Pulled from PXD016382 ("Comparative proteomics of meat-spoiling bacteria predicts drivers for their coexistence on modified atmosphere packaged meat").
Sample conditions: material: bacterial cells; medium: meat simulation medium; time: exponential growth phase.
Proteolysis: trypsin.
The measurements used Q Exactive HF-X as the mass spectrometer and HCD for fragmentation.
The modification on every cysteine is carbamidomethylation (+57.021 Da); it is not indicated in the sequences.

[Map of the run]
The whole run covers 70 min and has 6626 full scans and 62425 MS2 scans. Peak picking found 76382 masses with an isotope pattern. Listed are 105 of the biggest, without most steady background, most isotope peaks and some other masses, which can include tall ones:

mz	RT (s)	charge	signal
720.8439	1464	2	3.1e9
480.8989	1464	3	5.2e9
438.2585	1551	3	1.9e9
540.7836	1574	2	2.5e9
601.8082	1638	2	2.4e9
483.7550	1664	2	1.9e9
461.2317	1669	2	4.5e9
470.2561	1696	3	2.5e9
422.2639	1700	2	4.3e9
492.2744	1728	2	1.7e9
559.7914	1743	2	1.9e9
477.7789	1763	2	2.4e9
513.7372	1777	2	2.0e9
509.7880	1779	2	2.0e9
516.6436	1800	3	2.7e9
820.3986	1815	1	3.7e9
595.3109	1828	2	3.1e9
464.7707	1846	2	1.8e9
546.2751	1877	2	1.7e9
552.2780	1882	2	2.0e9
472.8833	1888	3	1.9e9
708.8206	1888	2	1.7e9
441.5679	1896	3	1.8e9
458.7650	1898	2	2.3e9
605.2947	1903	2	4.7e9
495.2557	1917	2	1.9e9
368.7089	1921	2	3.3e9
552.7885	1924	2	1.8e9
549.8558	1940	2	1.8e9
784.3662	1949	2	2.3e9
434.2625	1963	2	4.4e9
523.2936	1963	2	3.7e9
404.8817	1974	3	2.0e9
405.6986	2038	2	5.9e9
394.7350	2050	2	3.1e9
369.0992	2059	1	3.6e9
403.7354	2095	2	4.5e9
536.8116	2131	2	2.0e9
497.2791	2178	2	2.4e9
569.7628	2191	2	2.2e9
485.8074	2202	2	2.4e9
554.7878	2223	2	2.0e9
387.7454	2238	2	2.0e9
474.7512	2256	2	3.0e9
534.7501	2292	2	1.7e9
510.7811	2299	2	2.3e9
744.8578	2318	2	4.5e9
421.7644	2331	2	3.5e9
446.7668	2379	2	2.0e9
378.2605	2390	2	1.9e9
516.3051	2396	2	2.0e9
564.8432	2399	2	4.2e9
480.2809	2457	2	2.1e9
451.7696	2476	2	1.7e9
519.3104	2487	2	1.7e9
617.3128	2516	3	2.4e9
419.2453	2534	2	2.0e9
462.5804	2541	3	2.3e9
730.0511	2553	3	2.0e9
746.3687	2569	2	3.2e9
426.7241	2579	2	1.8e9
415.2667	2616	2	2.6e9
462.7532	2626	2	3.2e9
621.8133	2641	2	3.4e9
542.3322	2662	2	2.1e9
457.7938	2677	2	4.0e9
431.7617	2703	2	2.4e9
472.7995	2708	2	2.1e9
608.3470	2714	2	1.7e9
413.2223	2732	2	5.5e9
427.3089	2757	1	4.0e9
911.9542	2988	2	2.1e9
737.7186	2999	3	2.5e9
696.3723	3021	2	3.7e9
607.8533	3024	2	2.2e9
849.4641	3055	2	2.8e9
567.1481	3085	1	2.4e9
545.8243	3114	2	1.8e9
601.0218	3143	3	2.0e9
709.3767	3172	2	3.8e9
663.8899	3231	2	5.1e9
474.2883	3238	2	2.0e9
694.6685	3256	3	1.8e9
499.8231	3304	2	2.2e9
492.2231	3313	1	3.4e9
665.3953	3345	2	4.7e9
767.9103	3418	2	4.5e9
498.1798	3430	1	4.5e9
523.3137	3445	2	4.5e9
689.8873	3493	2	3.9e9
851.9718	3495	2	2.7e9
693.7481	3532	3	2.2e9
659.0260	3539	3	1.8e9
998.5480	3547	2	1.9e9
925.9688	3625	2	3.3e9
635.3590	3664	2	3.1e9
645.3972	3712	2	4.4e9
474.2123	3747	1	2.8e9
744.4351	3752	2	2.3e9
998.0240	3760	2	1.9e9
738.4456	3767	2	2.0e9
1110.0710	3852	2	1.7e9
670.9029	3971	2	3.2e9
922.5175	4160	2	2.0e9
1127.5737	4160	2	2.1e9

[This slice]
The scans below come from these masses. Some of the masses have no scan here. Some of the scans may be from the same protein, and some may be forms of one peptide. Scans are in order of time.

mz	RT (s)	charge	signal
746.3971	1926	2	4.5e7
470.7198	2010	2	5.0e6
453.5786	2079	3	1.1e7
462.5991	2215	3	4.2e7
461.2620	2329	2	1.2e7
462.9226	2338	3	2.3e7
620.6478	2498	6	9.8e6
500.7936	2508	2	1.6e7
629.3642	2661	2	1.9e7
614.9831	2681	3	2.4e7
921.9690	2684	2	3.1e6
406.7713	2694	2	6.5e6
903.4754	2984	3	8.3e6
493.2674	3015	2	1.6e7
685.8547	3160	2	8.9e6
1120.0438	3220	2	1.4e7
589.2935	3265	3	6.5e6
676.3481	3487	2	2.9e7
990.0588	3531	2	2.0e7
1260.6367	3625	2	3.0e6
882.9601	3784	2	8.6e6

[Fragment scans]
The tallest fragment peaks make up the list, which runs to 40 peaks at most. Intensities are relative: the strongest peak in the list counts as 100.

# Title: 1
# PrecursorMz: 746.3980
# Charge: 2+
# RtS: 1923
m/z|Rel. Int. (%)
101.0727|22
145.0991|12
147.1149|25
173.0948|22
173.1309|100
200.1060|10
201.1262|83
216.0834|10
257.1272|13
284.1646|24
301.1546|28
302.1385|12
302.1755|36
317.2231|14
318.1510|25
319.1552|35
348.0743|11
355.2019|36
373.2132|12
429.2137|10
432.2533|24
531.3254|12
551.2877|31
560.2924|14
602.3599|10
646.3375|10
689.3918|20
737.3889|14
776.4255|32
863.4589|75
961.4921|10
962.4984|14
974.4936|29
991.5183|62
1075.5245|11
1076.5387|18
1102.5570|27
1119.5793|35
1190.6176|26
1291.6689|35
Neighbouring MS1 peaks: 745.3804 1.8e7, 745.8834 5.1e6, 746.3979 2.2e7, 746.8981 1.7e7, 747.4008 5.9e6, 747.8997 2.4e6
Peptide matches:
  TVTAQQSSSAVDAVK - 99%
Labelled peaks: y1 147.11 | y3 317.22 | y4 432.25 | y5 531.33 | y6 602.36 | y7 689.39 | y8 776.43 | y9 863.46 | y10 991.52 | y11 1119.58 | y11++ 560.29 | y12 1190.62 | y13 1291.67 | y13++ 646.34 | b2 201.13 | b3 302.18 | b4 373.21 | y10-NH3 974.49 | y11-NH3 1102.56 | y11-H2O++ 551.29 | b3-H2O 284.16 | b4-H2O 355.20 | a2 173.13 | precursor-H2O++ 737.39 | int. TA-CO 145.10 | int. TA 173.09 | int. AQ 200.11 | int. QQ 257.13 | int. TAQ 301.15 | int. TAQQ 429.21 | imm Q 101.07

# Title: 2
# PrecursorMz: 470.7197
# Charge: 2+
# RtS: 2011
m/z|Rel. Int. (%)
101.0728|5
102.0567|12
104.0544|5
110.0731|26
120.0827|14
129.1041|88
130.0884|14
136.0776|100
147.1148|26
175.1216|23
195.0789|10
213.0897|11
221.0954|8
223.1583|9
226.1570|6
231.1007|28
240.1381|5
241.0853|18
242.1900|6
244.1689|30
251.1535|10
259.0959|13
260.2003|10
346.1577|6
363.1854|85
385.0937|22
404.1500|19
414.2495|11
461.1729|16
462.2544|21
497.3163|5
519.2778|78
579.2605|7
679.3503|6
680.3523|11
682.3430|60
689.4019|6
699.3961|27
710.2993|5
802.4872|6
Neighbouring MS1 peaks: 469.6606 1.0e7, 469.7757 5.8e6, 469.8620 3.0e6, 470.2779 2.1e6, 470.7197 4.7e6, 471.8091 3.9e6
Peptide matches:
  EEYGVGMR - 99%
Labelled peaks: y1 175.12 | y3 363.19 | y4 462.25 | y5 519.28 | y6 682.34 | b2 259.10 | y3-NH3 346.16 | b2-H2O 241.09 | b3-H2O 404.15 | b4-H2O 461.17 | a1 102.06 | a2 231.10 | int. YG 221.10 | imm M 104.05 | imm Y 136.08

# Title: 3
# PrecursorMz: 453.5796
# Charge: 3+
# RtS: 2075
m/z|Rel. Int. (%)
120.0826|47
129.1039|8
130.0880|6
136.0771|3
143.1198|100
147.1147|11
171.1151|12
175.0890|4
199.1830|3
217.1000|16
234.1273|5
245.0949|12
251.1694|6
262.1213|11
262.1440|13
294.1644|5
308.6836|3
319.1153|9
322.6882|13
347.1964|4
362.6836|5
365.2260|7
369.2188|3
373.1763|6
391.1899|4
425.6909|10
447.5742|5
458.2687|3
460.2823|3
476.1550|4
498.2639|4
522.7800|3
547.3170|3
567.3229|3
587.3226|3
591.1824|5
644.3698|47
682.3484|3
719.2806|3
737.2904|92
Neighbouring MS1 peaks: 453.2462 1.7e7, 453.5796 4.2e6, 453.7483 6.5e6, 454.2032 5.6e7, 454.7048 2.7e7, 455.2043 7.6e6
Peptide matches:
  TVEKSHSSRAEK - 65%
Labelled peaks: y1 147.11 | y3 347.20 | b4 458.27 | b6 682.35 | y1-H2O 129.10 | y1-NH3 130.09 | precursor-H2O+++ 447.57

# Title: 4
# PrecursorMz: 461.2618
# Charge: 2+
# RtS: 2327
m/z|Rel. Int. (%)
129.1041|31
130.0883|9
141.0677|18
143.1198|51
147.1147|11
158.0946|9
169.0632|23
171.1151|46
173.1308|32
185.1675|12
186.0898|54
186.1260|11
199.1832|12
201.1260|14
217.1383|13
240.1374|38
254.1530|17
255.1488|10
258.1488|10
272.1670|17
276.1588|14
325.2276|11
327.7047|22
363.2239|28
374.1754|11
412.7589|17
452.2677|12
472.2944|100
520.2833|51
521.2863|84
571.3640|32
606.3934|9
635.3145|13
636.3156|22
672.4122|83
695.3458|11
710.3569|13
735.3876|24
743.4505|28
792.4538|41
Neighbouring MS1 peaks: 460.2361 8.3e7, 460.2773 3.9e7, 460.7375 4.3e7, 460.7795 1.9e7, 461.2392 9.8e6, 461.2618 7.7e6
Peptide matches:
  ILTENFGK - 45%
Labelled peaks: y1 147.11 | y6 695.35 | y1-NH3 130.09 | a2 199.18

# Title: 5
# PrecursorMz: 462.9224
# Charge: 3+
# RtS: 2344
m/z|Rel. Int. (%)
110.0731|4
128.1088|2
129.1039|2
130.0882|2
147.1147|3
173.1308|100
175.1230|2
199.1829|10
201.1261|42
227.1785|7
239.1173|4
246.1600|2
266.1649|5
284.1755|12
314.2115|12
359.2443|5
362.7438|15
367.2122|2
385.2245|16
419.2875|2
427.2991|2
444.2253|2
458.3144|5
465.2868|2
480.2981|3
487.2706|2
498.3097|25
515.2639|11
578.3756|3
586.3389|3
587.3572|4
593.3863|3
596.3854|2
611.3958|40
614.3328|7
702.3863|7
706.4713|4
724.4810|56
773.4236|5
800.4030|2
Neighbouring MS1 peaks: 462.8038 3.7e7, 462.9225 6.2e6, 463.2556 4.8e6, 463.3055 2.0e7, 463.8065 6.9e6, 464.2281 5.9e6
Peptide matches:
  RSEAAVADEVLAR - 90%
Labelled peaks: y1 175.12 | y2 246.16 | y3 359.24 | y4 458.31 | y5 587.36 | y6 702.39 | y7 773.42 | b4 444.23 | b5 515.26 | b6 614.33 | b8 800.40 | a5 487.27 | a6 586.34
Probable second peptide in the scan: SIILITHK (2+, m/z 462.80): y1 147.11 | b2 201.13 | y2 284.18 | b3 314.21 | y3 385.22 | b4 427.30 | y4 498.31 | y5 611.40 | y6 724.48

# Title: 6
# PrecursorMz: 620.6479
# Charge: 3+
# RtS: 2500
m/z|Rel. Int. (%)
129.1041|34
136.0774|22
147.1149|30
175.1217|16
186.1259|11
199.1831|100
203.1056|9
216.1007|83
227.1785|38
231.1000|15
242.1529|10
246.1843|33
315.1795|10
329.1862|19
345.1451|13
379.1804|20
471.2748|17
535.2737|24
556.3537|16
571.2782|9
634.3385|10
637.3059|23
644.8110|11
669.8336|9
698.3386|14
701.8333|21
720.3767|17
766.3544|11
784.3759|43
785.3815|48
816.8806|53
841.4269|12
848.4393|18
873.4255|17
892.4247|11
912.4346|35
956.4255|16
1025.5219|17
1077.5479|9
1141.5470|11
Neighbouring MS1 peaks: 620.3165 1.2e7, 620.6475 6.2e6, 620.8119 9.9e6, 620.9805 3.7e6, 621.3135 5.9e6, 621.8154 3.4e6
Peptide matches:
  ILTENFGKEEYGVGM(+15.99)R isolated at M+1 - 99%
Labelled peaks: y1 175.12 | y3 379.18 | y5 535.27 | y6 698.34 | y8 956.43 | y10 1141.55 | y10++ 571.28 | y11++ 644.81 | y12++ 701.83 | y13++ 766.35 | y14++ 816.88 | y15++ 873.43 | b2 227.18 | y3-CH4SO 315.18 | y5-CH4SO 471.27 | y6-CH4SO 634.34 | y8-CH4SO 892.42 | y10-CH4SO 1077.55 | y12-CH4SO++ 669.83 | y15-CH4SO++ 841.43 | a2 199.18 | int. GK 186.13 | int. TE-CO 203.11 | int. TE 231.10 | int. TEN 345.15 | imm Y 136.08

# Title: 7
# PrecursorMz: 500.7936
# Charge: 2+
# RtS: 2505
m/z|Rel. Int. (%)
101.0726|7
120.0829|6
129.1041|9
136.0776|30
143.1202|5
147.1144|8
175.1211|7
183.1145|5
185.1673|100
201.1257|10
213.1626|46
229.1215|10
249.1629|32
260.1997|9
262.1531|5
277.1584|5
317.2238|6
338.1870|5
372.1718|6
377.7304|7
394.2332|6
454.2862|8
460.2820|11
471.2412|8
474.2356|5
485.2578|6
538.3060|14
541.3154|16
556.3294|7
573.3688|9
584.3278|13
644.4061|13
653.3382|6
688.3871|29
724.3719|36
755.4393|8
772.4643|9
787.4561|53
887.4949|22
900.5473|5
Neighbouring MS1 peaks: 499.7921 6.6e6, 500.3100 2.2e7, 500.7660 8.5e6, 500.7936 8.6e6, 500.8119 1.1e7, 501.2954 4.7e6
Peptide matches:
  IDQALAELK - 99%
Labelled peaks: y1 147.11 | y2 260.20 | y4 460.28 | y5 573.37 | y6 644.41 | y7 772.46 | y8 887.49 | b2 229.12 | y1-H2O 129.10 | y7-NH3 755.44 | y7-H2O++ 377.73 | a2 201.13 | imm Q 101.07
Probable second peptide in the scan: VIVFSHLGK (2+, m/z 500.31): b2 213.16 | y3 317.22 | y4 454.29 | y5 541.32 | y6 688.39 | y7 787.46 | y8 900.55

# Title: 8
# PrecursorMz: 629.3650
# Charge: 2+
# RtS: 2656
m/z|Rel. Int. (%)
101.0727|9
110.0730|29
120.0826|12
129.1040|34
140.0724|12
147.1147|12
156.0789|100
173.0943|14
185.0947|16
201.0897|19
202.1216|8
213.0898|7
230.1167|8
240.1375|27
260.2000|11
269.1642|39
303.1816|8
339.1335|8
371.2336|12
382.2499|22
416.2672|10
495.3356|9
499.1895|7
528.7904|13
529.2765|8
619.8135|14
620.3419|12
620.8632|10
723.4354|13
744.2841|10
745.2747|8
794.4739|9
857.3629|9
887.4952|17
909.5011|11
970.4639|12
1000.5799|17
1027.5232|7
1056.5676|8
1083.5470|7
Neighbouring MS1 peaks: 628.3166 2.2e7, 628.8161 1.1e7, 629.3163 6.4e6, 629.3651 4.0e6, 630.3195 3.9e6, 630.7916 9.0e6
Relative to scan 7, this peptide measures about 257.14 Da heavier. Recurring here: that scan's y1, y2 and y8.
Peptide matches:
  EKIDQALAELK - 90%
Labelled peaks: y1 147.11 | y2 260.20 | y8 887.50 | y9 1000.58 | b3 371.23 | y1-H2O 129.10 | b2-H2O 240.14 | imm Q 101.07
Probable second peptide in the scan: AEFDAGHILGAR (2+, m/z 628.83): b2 201.09 | y3 303.18 | y4 416.27 | y7 723.44 | y8 794.47 | y9 909.50 | y10 1056.57

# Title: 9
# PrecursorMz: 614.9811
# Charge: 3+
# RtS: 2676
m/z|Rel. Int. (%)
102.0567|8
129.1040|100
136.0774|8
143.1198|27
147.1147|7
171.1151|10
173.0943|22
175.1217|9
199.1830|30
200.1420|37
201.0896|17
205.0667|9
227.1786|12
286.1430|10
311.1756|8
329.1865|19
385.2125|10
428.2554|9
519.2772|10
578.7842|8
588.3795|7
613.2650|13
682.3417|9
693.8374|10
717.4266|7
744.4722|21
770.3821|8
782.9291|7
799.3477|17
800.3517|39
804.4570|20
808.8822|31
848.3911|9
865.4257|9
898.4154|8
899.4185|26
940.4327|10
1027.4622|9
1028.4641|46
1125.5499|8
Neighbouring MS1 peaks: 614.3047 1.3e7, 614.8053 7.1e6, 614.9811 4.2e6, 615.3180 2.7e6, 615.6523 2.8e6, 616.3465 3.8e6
Against scan 2, the neutral mass is about 902.50 Da heavier. Shared peaks include that scan's y1, y5 and y6.
Peptide matches:
  ILTENFGKEEYGVGMR - 99%
Labelled peaks: y1 175.12 | y5 519.28 | y6 682.34 | y8 940.43 | y10 1125.55 | y12++ 693.84 | y14++ 808.88 | y15++ 865.43 | b2 227.18 | a2 199.18 | imm E 102.06 | imm Y 136.08
Probable second peptide in the scan: AKEVWFMCR (2+, m/z 613.80): b2 200.14 | b3 329.19 | b4 428.26 | y4 613.27 | y5 799.35 | y6 898.42 | y7 1027.46

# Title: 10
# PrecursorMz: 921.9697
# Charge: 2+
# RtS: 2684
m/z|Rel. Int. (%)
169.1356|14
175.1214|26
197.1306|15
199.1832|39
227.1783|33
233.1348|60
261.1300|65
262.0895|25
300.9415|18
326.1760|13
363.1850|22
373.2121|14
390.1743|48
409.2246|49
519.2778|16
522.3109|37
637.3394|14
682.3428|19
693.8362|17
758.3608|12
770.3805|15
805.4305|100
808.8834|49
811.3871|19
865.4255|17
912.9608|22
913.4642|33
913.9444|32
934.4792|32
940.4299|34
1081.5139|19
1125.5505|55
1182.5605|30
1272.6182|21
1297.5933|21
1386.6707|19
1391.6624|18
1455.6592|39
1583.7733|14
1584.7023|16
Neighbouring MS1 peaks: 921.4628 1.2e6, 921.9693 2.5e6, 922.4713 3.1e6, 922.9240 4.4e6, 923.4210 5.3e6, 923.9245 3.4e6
The same neutral mass as scan 9, in a different charge state and at about the same time. Shared peaks include that scan's y1, y5, y6, y8, y10, y12++, y14++ and y15++.
Peptide matches:
  ILTENFGKEEYGVGMR - 99%
Labelled peaks: y1 175.12 | y3 363.19 | y5 519.28 | y6 682.34 | y7 811.39 | y8 940.43 | y10 1125.55 | y11 1272.62 | y12 1386.67 | y12++ 693.84 | y13++ 758.36 | y14++ 808.88 | y15++ 865.43 | b2 227.18 | a2 199.18 | precursor-H2O++ 912.96 | precursor-H2O++ M+1 913.46

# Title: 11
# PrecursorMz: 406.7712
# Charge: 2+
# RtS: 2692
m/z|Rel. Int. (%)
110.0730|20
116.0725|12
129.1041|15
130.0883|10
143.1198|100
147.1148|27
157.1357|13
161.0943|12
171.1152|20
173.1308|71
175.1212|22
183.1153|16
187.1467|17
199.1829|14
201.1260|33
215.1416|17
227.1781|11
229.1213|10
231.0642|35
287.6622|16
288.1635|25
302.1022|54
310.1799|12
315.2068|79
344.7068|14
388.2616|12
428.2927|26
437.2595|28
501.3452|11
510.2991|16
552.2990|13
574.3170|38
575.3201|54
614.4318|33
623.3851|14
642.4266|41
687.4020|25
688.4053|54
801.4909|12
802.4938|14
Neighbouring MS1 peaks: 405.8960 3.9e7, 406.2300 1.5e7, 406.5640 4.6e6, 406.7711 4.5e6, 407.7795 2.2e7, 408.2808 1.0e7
Peptide matches:
  GITLLPAK - 98%
Labelled peaks: y1 147.11 | y3 315.21 | y4 428.29 | y6 642.43 | b2 171.12 | y1-H2O 129.10 | y1-NH3 130.09 | y2-NH3 201.13 | a2 143.12

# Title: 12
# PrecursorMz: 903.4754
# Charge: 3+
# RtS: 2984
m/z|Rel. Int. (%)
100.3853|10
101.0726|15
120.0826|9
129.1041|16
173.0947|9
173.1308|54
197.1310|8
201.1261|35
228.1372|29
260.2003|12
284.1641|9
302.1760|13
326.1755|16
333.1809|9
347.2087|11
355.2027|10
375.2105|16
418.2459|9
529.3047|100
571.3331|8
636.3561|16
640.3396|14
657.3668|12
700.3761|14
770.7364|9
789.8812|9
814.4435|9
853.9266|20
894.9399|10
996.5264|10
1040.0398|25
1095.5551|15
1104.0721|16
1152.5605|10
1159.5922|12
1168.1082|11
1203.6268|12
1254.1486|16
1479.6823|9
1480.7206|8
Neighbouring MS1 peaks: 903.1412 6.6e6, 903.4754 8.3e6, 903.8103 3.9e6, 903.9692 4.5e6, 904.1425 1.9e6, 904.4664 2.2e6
Peptide matches:
  TVTAQQSSSAVDAVKNDSEVTLTDLK isolated at M+1 - 90%
Labelled peaks: y2 260.20 | y19++ 996.53 | y20++ 1040.04 | y21++ 1104.07 | y22++ 1168.11 | y23++ 1203.63 | y24++ 1254.15 | b2 201.13 | b3 302.18 | y1-H2O 129.10 | y21-NH3++ 1095.56 | y22-NH3++ 1159.59 | b3-H2O 284.16 | b4-H2O 355.20 | a2 173.13 | imm Q 101.07

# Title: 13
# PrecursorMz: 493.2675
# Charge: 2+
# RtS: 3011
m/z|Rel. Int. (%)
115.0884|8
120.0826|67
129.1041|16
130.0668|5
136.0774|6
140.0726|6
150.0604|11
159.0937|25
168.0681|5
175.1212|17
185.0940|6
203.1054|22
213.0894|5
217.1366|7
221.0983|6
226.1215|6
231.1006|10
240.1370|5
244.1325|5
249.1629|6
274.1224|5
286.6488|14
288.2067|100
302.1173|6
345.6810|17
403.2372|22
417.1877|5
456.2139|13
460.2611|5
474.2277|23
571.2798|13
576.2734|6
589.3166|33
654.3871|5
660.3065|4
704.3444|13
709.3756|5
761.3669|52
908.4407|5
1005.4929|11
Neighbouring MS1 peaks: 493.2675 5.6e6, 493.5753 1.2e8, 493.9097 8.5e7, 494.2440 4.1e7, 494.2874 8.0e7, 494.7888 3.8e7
Peptide matches:
  IYATWFGK - 60%
Labelled peaks: y6 709.38 | a2 249.16 | imm F 120.08 | imm Y 136.08 | imm W 159.09

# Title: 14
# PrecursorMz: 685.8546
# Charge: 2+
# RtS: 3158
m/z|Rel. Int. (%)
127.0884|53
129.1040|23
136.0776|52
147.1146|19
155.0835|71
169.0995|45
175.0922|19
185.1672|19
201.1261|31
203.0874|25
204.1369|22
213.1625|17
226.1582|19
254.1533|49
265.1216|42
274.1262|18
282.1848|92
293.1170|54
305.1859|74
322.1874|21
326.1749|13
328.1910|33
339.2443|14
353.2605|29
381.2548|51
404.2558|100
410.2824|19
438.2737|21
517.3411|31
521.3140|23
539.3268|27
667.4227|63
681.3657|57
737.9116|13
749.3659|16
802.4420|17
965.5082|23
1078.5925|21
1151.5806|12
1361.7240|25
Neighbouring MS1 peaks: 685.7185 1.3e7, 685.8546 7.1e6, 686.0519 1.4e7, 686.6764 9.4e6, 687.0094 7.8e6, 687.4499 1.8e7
Peptide matches:
  YELYDLEQAVK - 90%
Labelled peaks: y1 147.11 | y7 802.44 | y8 965.51 | y9 1078.59 | b2 293.12 | y1-H2O 129.10 | a2 265.12 | imm Y 136.08

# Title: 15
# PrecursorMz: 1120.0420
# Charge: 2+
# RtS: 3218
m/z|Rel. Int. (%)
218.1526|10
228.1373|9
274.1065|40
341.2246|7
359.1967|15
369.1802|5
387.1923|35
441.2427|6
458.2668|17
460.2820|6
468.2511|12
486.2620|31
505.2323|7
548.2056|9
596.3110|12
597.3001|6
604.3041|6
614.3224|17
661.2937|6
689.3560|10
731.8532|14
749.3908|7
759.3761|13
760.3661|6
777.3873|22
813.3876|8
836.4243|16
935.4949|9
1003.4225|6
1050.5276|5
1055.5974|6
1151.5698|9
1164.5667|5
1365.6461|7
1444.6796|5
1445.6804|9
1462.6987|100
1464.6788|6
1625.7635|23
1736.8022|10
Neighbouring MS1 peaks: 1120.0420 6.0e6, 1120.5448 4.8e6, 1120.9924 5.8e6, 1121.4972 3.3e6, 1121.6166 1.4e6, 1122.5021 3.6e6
Peptide matches:
  TGDLVQYPSNNDVFNDLEAK - 99%
Labelled peaks: y2 218.15 | y4 460.28 | y6 689.36 | y7 836.42 | y8 935.49 | y9 1050.53 | y10 1164.57 | y12 1365.65 | y13 1462.70 | y13++ 731.85 | y14 1625.76 | y14++ 813.39 | b3 274.11 | b4 387.19 | b5 486.26 | b6 614.32 | b7 777.39 | y13-H2O 1444.68 | y13-NH3 1445.68 | y15-NH3 1736.80 | b4-H2O 369.18 | b5-H2O 468.25 | b6-H2O 596.31 | b6-NH3 597.30 | b7-H2O 759.38 | b7-NH3 760.37 | a4 359.20 | a5 458.27 | a7 749.39 | int. VQ 228.14 | int. LVQ 341.22

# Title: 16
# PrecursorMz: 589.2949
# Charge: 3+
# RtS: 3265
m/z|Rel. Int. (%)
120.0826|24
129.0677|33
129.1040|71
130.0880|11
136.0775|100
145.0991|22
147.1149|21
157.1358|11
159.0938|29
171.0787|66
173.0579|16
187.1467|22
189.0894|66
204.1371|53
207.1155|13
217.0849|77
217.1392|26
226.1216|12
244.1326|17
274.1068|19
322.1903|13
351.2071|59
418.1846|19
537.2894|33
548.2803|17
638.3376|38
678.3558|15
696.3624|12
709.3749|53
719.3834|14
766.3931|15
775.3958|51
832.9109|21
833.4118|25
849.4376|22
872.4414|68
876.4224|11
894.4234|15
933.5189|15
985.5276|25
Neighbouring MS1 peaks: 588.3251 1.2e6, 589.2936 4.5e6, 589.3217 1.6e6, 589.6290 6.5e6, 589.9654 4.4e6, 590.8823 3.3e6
Peptide matches:
  TDGTYDKIYATWFGK - 99%
Labelled peaks: y1 147.11 | y2 204.14 | y3 351.21 | y4 537.29 | y5 638.34 | y6 709.37 | y7 872.44 | y8 985.53 | y11++ 696.36 | y13++ 775.40 | y14++ 832.91 | b2 217.08 | b3 274.11 | b8 894.42 | y1-H2O 129.10 | y1-NH3 130.09 | y13-H2O++ 766.39 | b8-H2O 876.42 | a2 189.09 | int. DG 173.06 | int. DK 244.13 | imm F 120.08 | imm Y 136.08 | imm W 159.09 | y14++ M+1 833.41

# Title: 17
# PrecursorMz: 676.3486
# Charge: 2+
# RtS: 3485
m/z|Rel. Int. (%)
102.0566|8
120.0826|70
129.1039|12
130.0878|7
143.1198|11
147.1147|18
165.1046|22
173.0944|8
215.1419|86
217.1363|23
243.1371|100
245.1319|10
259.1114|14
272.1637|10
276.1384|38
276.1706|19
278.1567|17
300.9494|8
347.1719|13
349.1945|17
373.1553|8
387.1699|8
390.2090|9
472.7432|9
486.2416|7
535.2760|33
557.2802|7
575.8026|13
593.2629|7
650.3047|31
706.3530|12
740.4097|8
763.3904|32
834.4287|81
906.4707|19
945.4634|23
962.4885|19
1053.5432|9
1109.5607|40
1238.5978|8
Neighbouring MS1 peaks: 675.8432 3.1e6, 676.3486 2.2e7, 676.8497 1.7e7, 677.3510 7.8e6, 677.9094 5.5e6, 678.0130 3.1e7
Peptide matches:
  LEFQAIDWAMK - 95%
Labelled peaks: y1 147.11 | y2 278.16 | y3 349.19 | y4 535.28 | y5 650.30 | y6 763.39 | y7 834.43 | y8 962.49 | y9 1109.56 | y10 1238.60 | b2 243.14 | b3 390.21 | y1-H2O 129.10 | y1-NH3 130.09 | y8-NH3 945.46 | y8-H2O++ 472.74 | a2 215.14 | int. FQ 276.14 | int. DWA 373.16 | int. AIDW 486.24 | imm E 102.06 | imm F 120.08

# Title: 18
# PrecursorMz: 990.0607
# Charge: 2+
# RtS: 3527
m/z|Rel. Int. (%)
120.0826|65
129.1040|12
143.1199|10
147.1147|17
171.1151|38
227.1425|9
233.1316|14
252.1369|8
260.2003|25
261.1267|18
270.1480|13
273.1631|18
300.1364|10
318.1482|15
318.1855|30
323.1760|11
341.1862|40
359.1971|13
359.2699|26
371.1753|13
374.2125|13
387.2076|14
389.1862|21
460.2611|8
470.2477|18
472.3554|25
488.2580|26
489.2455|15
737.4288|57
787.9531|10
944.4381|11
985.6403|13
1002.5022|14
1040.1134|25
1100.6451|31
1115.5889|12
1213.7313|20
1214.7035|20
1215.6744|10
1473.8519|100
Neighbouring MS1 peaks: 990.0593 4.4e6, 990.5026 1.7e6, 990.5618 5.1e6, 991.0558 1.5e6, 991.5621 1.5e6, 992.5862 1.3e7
Peptide matches:
  VAFSTPYLDNSQAIIVLK - 99%
Labelled peaks: y1 147.11 | y2 260.20 | y3 359.27 | y4 472.36 | y10 1100.65 | y11 1213.73 | y13 1473.85 | y13++ 737.43 | y14++ 787.95 | b2 171.12 | b3 318.19 | y1-H2O 129.10 | b4-H2O 387.21 | b5-H2O 488.26 | a2 143.12 | int. PY-CO 233.13 | int. PY 261.13 | int. PYL 374.21 | imm F 120.08

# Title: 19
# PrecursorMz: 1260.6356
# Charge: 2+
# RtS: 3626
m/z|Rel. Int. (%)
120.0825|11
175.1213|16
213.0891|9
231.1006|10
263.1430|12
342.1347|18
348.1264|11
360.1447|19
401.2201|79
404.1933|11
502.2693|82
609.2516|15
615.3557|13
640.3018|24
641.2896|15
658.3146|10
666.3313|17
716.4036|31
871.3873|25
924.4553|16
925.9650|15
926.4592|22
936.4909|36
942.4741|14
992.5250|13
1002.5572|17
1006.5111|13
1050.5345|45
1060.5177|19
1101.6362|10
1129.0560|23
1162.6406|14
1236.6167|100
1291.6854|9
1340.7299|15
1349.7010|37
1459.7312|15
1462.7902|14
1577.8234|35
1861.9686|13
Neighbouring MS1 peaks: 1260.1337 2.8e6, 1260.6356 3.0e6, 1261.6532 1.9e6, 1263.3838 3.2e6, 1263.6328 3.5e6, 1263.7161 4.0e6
Peptide matches:
  ETELNAGNIDLIWNGYTITPER isolated at M+1 - 98%
Labelled peaks: y1 175.12 | y3 401.22 | y4 502.27 | y5 615.36 | y6 716.40 | y8 936.49 | y9 1050.53 | y10 1236.62 | y11 1349.70 | y12 1462.79 | y13 1577.82 | y16 1861.97 | b2 231.10 | b3 360.14 | b6 658.31 | b9 942.47 | b2-H2O 213.09 | b3-H2O 342.13 | b6-H2O 640.30 | b6-NH3 641.29 | b9-H2O 924.46

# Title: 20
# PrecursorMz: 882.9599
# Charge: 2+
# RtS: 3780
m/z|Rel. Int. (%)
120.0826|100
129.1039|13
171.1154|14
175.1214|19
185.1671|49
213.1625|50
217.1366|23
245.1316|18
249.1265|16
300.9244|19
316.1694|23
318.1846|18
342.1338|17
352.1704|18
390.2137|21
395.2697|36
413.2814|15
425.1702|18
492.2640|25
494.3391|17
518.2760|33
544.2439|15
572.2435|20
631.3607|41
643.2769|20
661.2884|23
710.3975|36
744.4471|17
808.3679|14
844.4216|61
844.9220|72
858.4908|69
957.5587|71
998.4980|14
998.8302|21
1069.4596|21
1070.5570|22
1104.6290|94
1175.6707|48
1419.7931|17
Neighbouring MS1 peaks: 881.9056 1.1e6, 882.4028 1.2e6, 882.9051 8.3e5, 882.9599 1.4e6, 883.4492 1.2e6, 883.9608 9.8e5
Peptide matches:
  ETDPFAFVNILQTNR - 99%
Labelled peaks: y1 175.12 | y3 390.21 | y4 518.28 | y5 631.36 | y6 744.45 | y7 858.49 | y8 957.56 | y9 1104.63 | y10 1175.67 | y12 1419.79 | y12++ 710.40 | b6 661.29 | b7 808.37 | b4-H2O 425.17 | b5-H2O 572.24 | b6-H2O 643.28 | int. PF-CO 217.14 | int. PF 245.13 | int. PFA 316.17 | int. AFV 318.18 | imm F 120.08

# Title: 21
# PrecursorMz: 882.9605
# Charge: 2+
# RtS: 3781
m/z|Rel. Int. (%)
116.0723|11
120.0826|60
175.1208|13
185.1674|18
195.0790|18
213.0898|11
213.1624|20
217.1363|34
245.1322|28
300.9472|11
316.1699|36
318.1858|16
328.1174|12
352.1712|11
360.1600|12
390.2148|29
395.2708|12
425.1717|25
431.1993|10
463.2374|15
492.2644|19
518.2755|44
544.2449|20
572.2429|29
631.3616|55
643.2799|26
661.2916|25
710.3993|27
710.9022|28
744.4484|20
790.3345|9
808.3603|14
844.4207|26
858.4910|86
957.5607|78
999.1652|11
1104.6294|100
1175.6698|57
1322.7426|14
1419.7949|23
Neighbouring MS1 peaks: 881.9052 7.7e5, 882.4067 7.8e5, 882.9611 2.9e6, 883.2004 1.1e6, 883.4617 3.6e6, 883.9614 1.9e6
The same precursor as scan 20 and at about the same time. Recurring here: that scan's y5, y6, y7, y8, y9, y10, y12 and y12++.
Peptide matches:
  ETDPFAFVNILQTNR - 99%
Labelled peaks: y1 175.12 | y3 390.21 | y4 518.28 | y5 631.36 | y6 744.45 | y7 858.49 | y8 957.56 | y9 1104.63 | y10 1175.67 | y11 1322.74 | y12 1419.79 | y12++ 710.40 | b6 661.29 | b7 808.36 | b2-H2O 213.09 | b3-H2O 328.12 | b4-H2O 425.17 | b5-H2O 572.24 | b6-H2O 643.28 | int. PF-CO 217.14 | int. PF 245.13 | int. PFA 316.17 | int. AFV 318.19 | int. DPF 360.16 | int. DPFA 431.20 | int. PFAF 463.24 | imm F 120.08 | y12++ M+1 710.90

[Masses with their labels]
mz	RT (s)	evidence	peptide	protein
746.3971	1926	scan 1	TVTAQQSSSAVDAVK	Amino acid ABC transporter substrate-binding protein (A0AAW9JXA4)
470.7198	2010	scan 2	EEYGVGMR	Amino acid ABC transporter substrate-binding protein (A0AAW9JXA4)
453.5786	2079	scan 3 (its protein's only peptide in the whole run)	TVEKSHSSRAEK (uncertain)	DUF87 domain-containing protein (A0A2X0QSS1), if the peptide is right (rests on one peptide)
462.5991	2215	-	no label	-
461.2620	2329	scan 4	ILTENFGK (only a guess)	Amino acid ABC transporter substrate-binding protein (A0AAW9JXA4), if the peptide is right
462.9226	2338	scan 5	RSEAAVADEVLAR	Amino acid ABC transporter substrate-binding protein (A0AAW9JXA4)
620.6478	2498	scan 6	ILTENFGKEEYGVGM(+15.99)R isolated at M+1	Amino acid ABC transporter substrate-binding protein (A0AAW9JXA4)
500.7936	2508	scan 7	IDQALAELK	Amino acid ABC transporter substrate-binding protein (A0AAW9JXA4)
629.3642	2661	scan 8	EKIDQALAELK	Amino acid ABC transporter substrate-binding protein (A0AAW9JXA4)
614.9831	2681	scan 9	ILTENFGKEEYGVGMR	Amino acid ABC transporter substrate-binding protein (A0AAW9JXA4)
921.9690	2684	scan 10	ILTENFGKEEYGVGMR	Amino acid ABC transporter substrate-binding protein (A0AAW9JXA4)
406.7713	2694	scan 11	GITLLPAK	YitT family protein (A0AAW9K8A4)
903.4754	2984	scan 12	TVTAQQSSSAVDAVKNDSEVTLTDLK isolated at M+1	Amino acid ABC transporter substrate-binding protein (A0AAW9JXA4)
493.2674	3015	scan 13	IYATWFGK (uncertain)	Amino acid ABC transporter substrate-binding protein (A0AAW9JXA4), if the peptide is right
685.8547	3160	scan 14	YELYDLEQAVK	YitT family protein (A0AAW9K8A4)
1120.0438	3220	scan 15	TGDLVQYPSNNDVFNDLEAK	Amino acid ABC transporter substrate-binding protein (A0AAW9JXA4)
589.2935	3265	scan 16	TDGTYDKIYATWFGK	Amino acid ABC transporter substrate-binding protein (A0AAW9JXA4)
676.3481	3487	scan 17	LEFQAIDWAMK	Amino acid ABC transporter substrate-binding protein (A0AAW9JXA4)
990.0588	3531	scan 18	VAFSTPYLDNSQAIIVLK	Amino acid ABC transporter substrate-binding protein (A0AAW9JXA4)
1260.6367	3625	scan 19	ETELNAGNIDLIWNGYTITPER isolated at M+1	Amino acid ABC transporter substrate-binding protein (A0AAW9JXA4)
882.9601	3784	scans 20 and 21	ETDPFAFVNILQTNR	YitT family protein (A0AAW9K8A4)

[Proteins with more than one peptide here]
- Scans 1, 2, 5, 6, 7, 8, 9, 10, 12, 15, 16, 17, 18 and 19: 12 peptides of Amino acid ABC transporter substrate-binding protein (RAK27_16340, A0AAW9JXA4). These scans cover residues 85-117, 121-138, 152-210, 223-238 and 246-271 of its 273 residues. Scans 4 and 13 may belong here too.
- Scans 11, 14, 20 and 21: 3 peptides of YitT family protein (RAK27_17350, A0AAW9K8A4). These scans cover residues 230-237 and 255-280 of its 305 residues.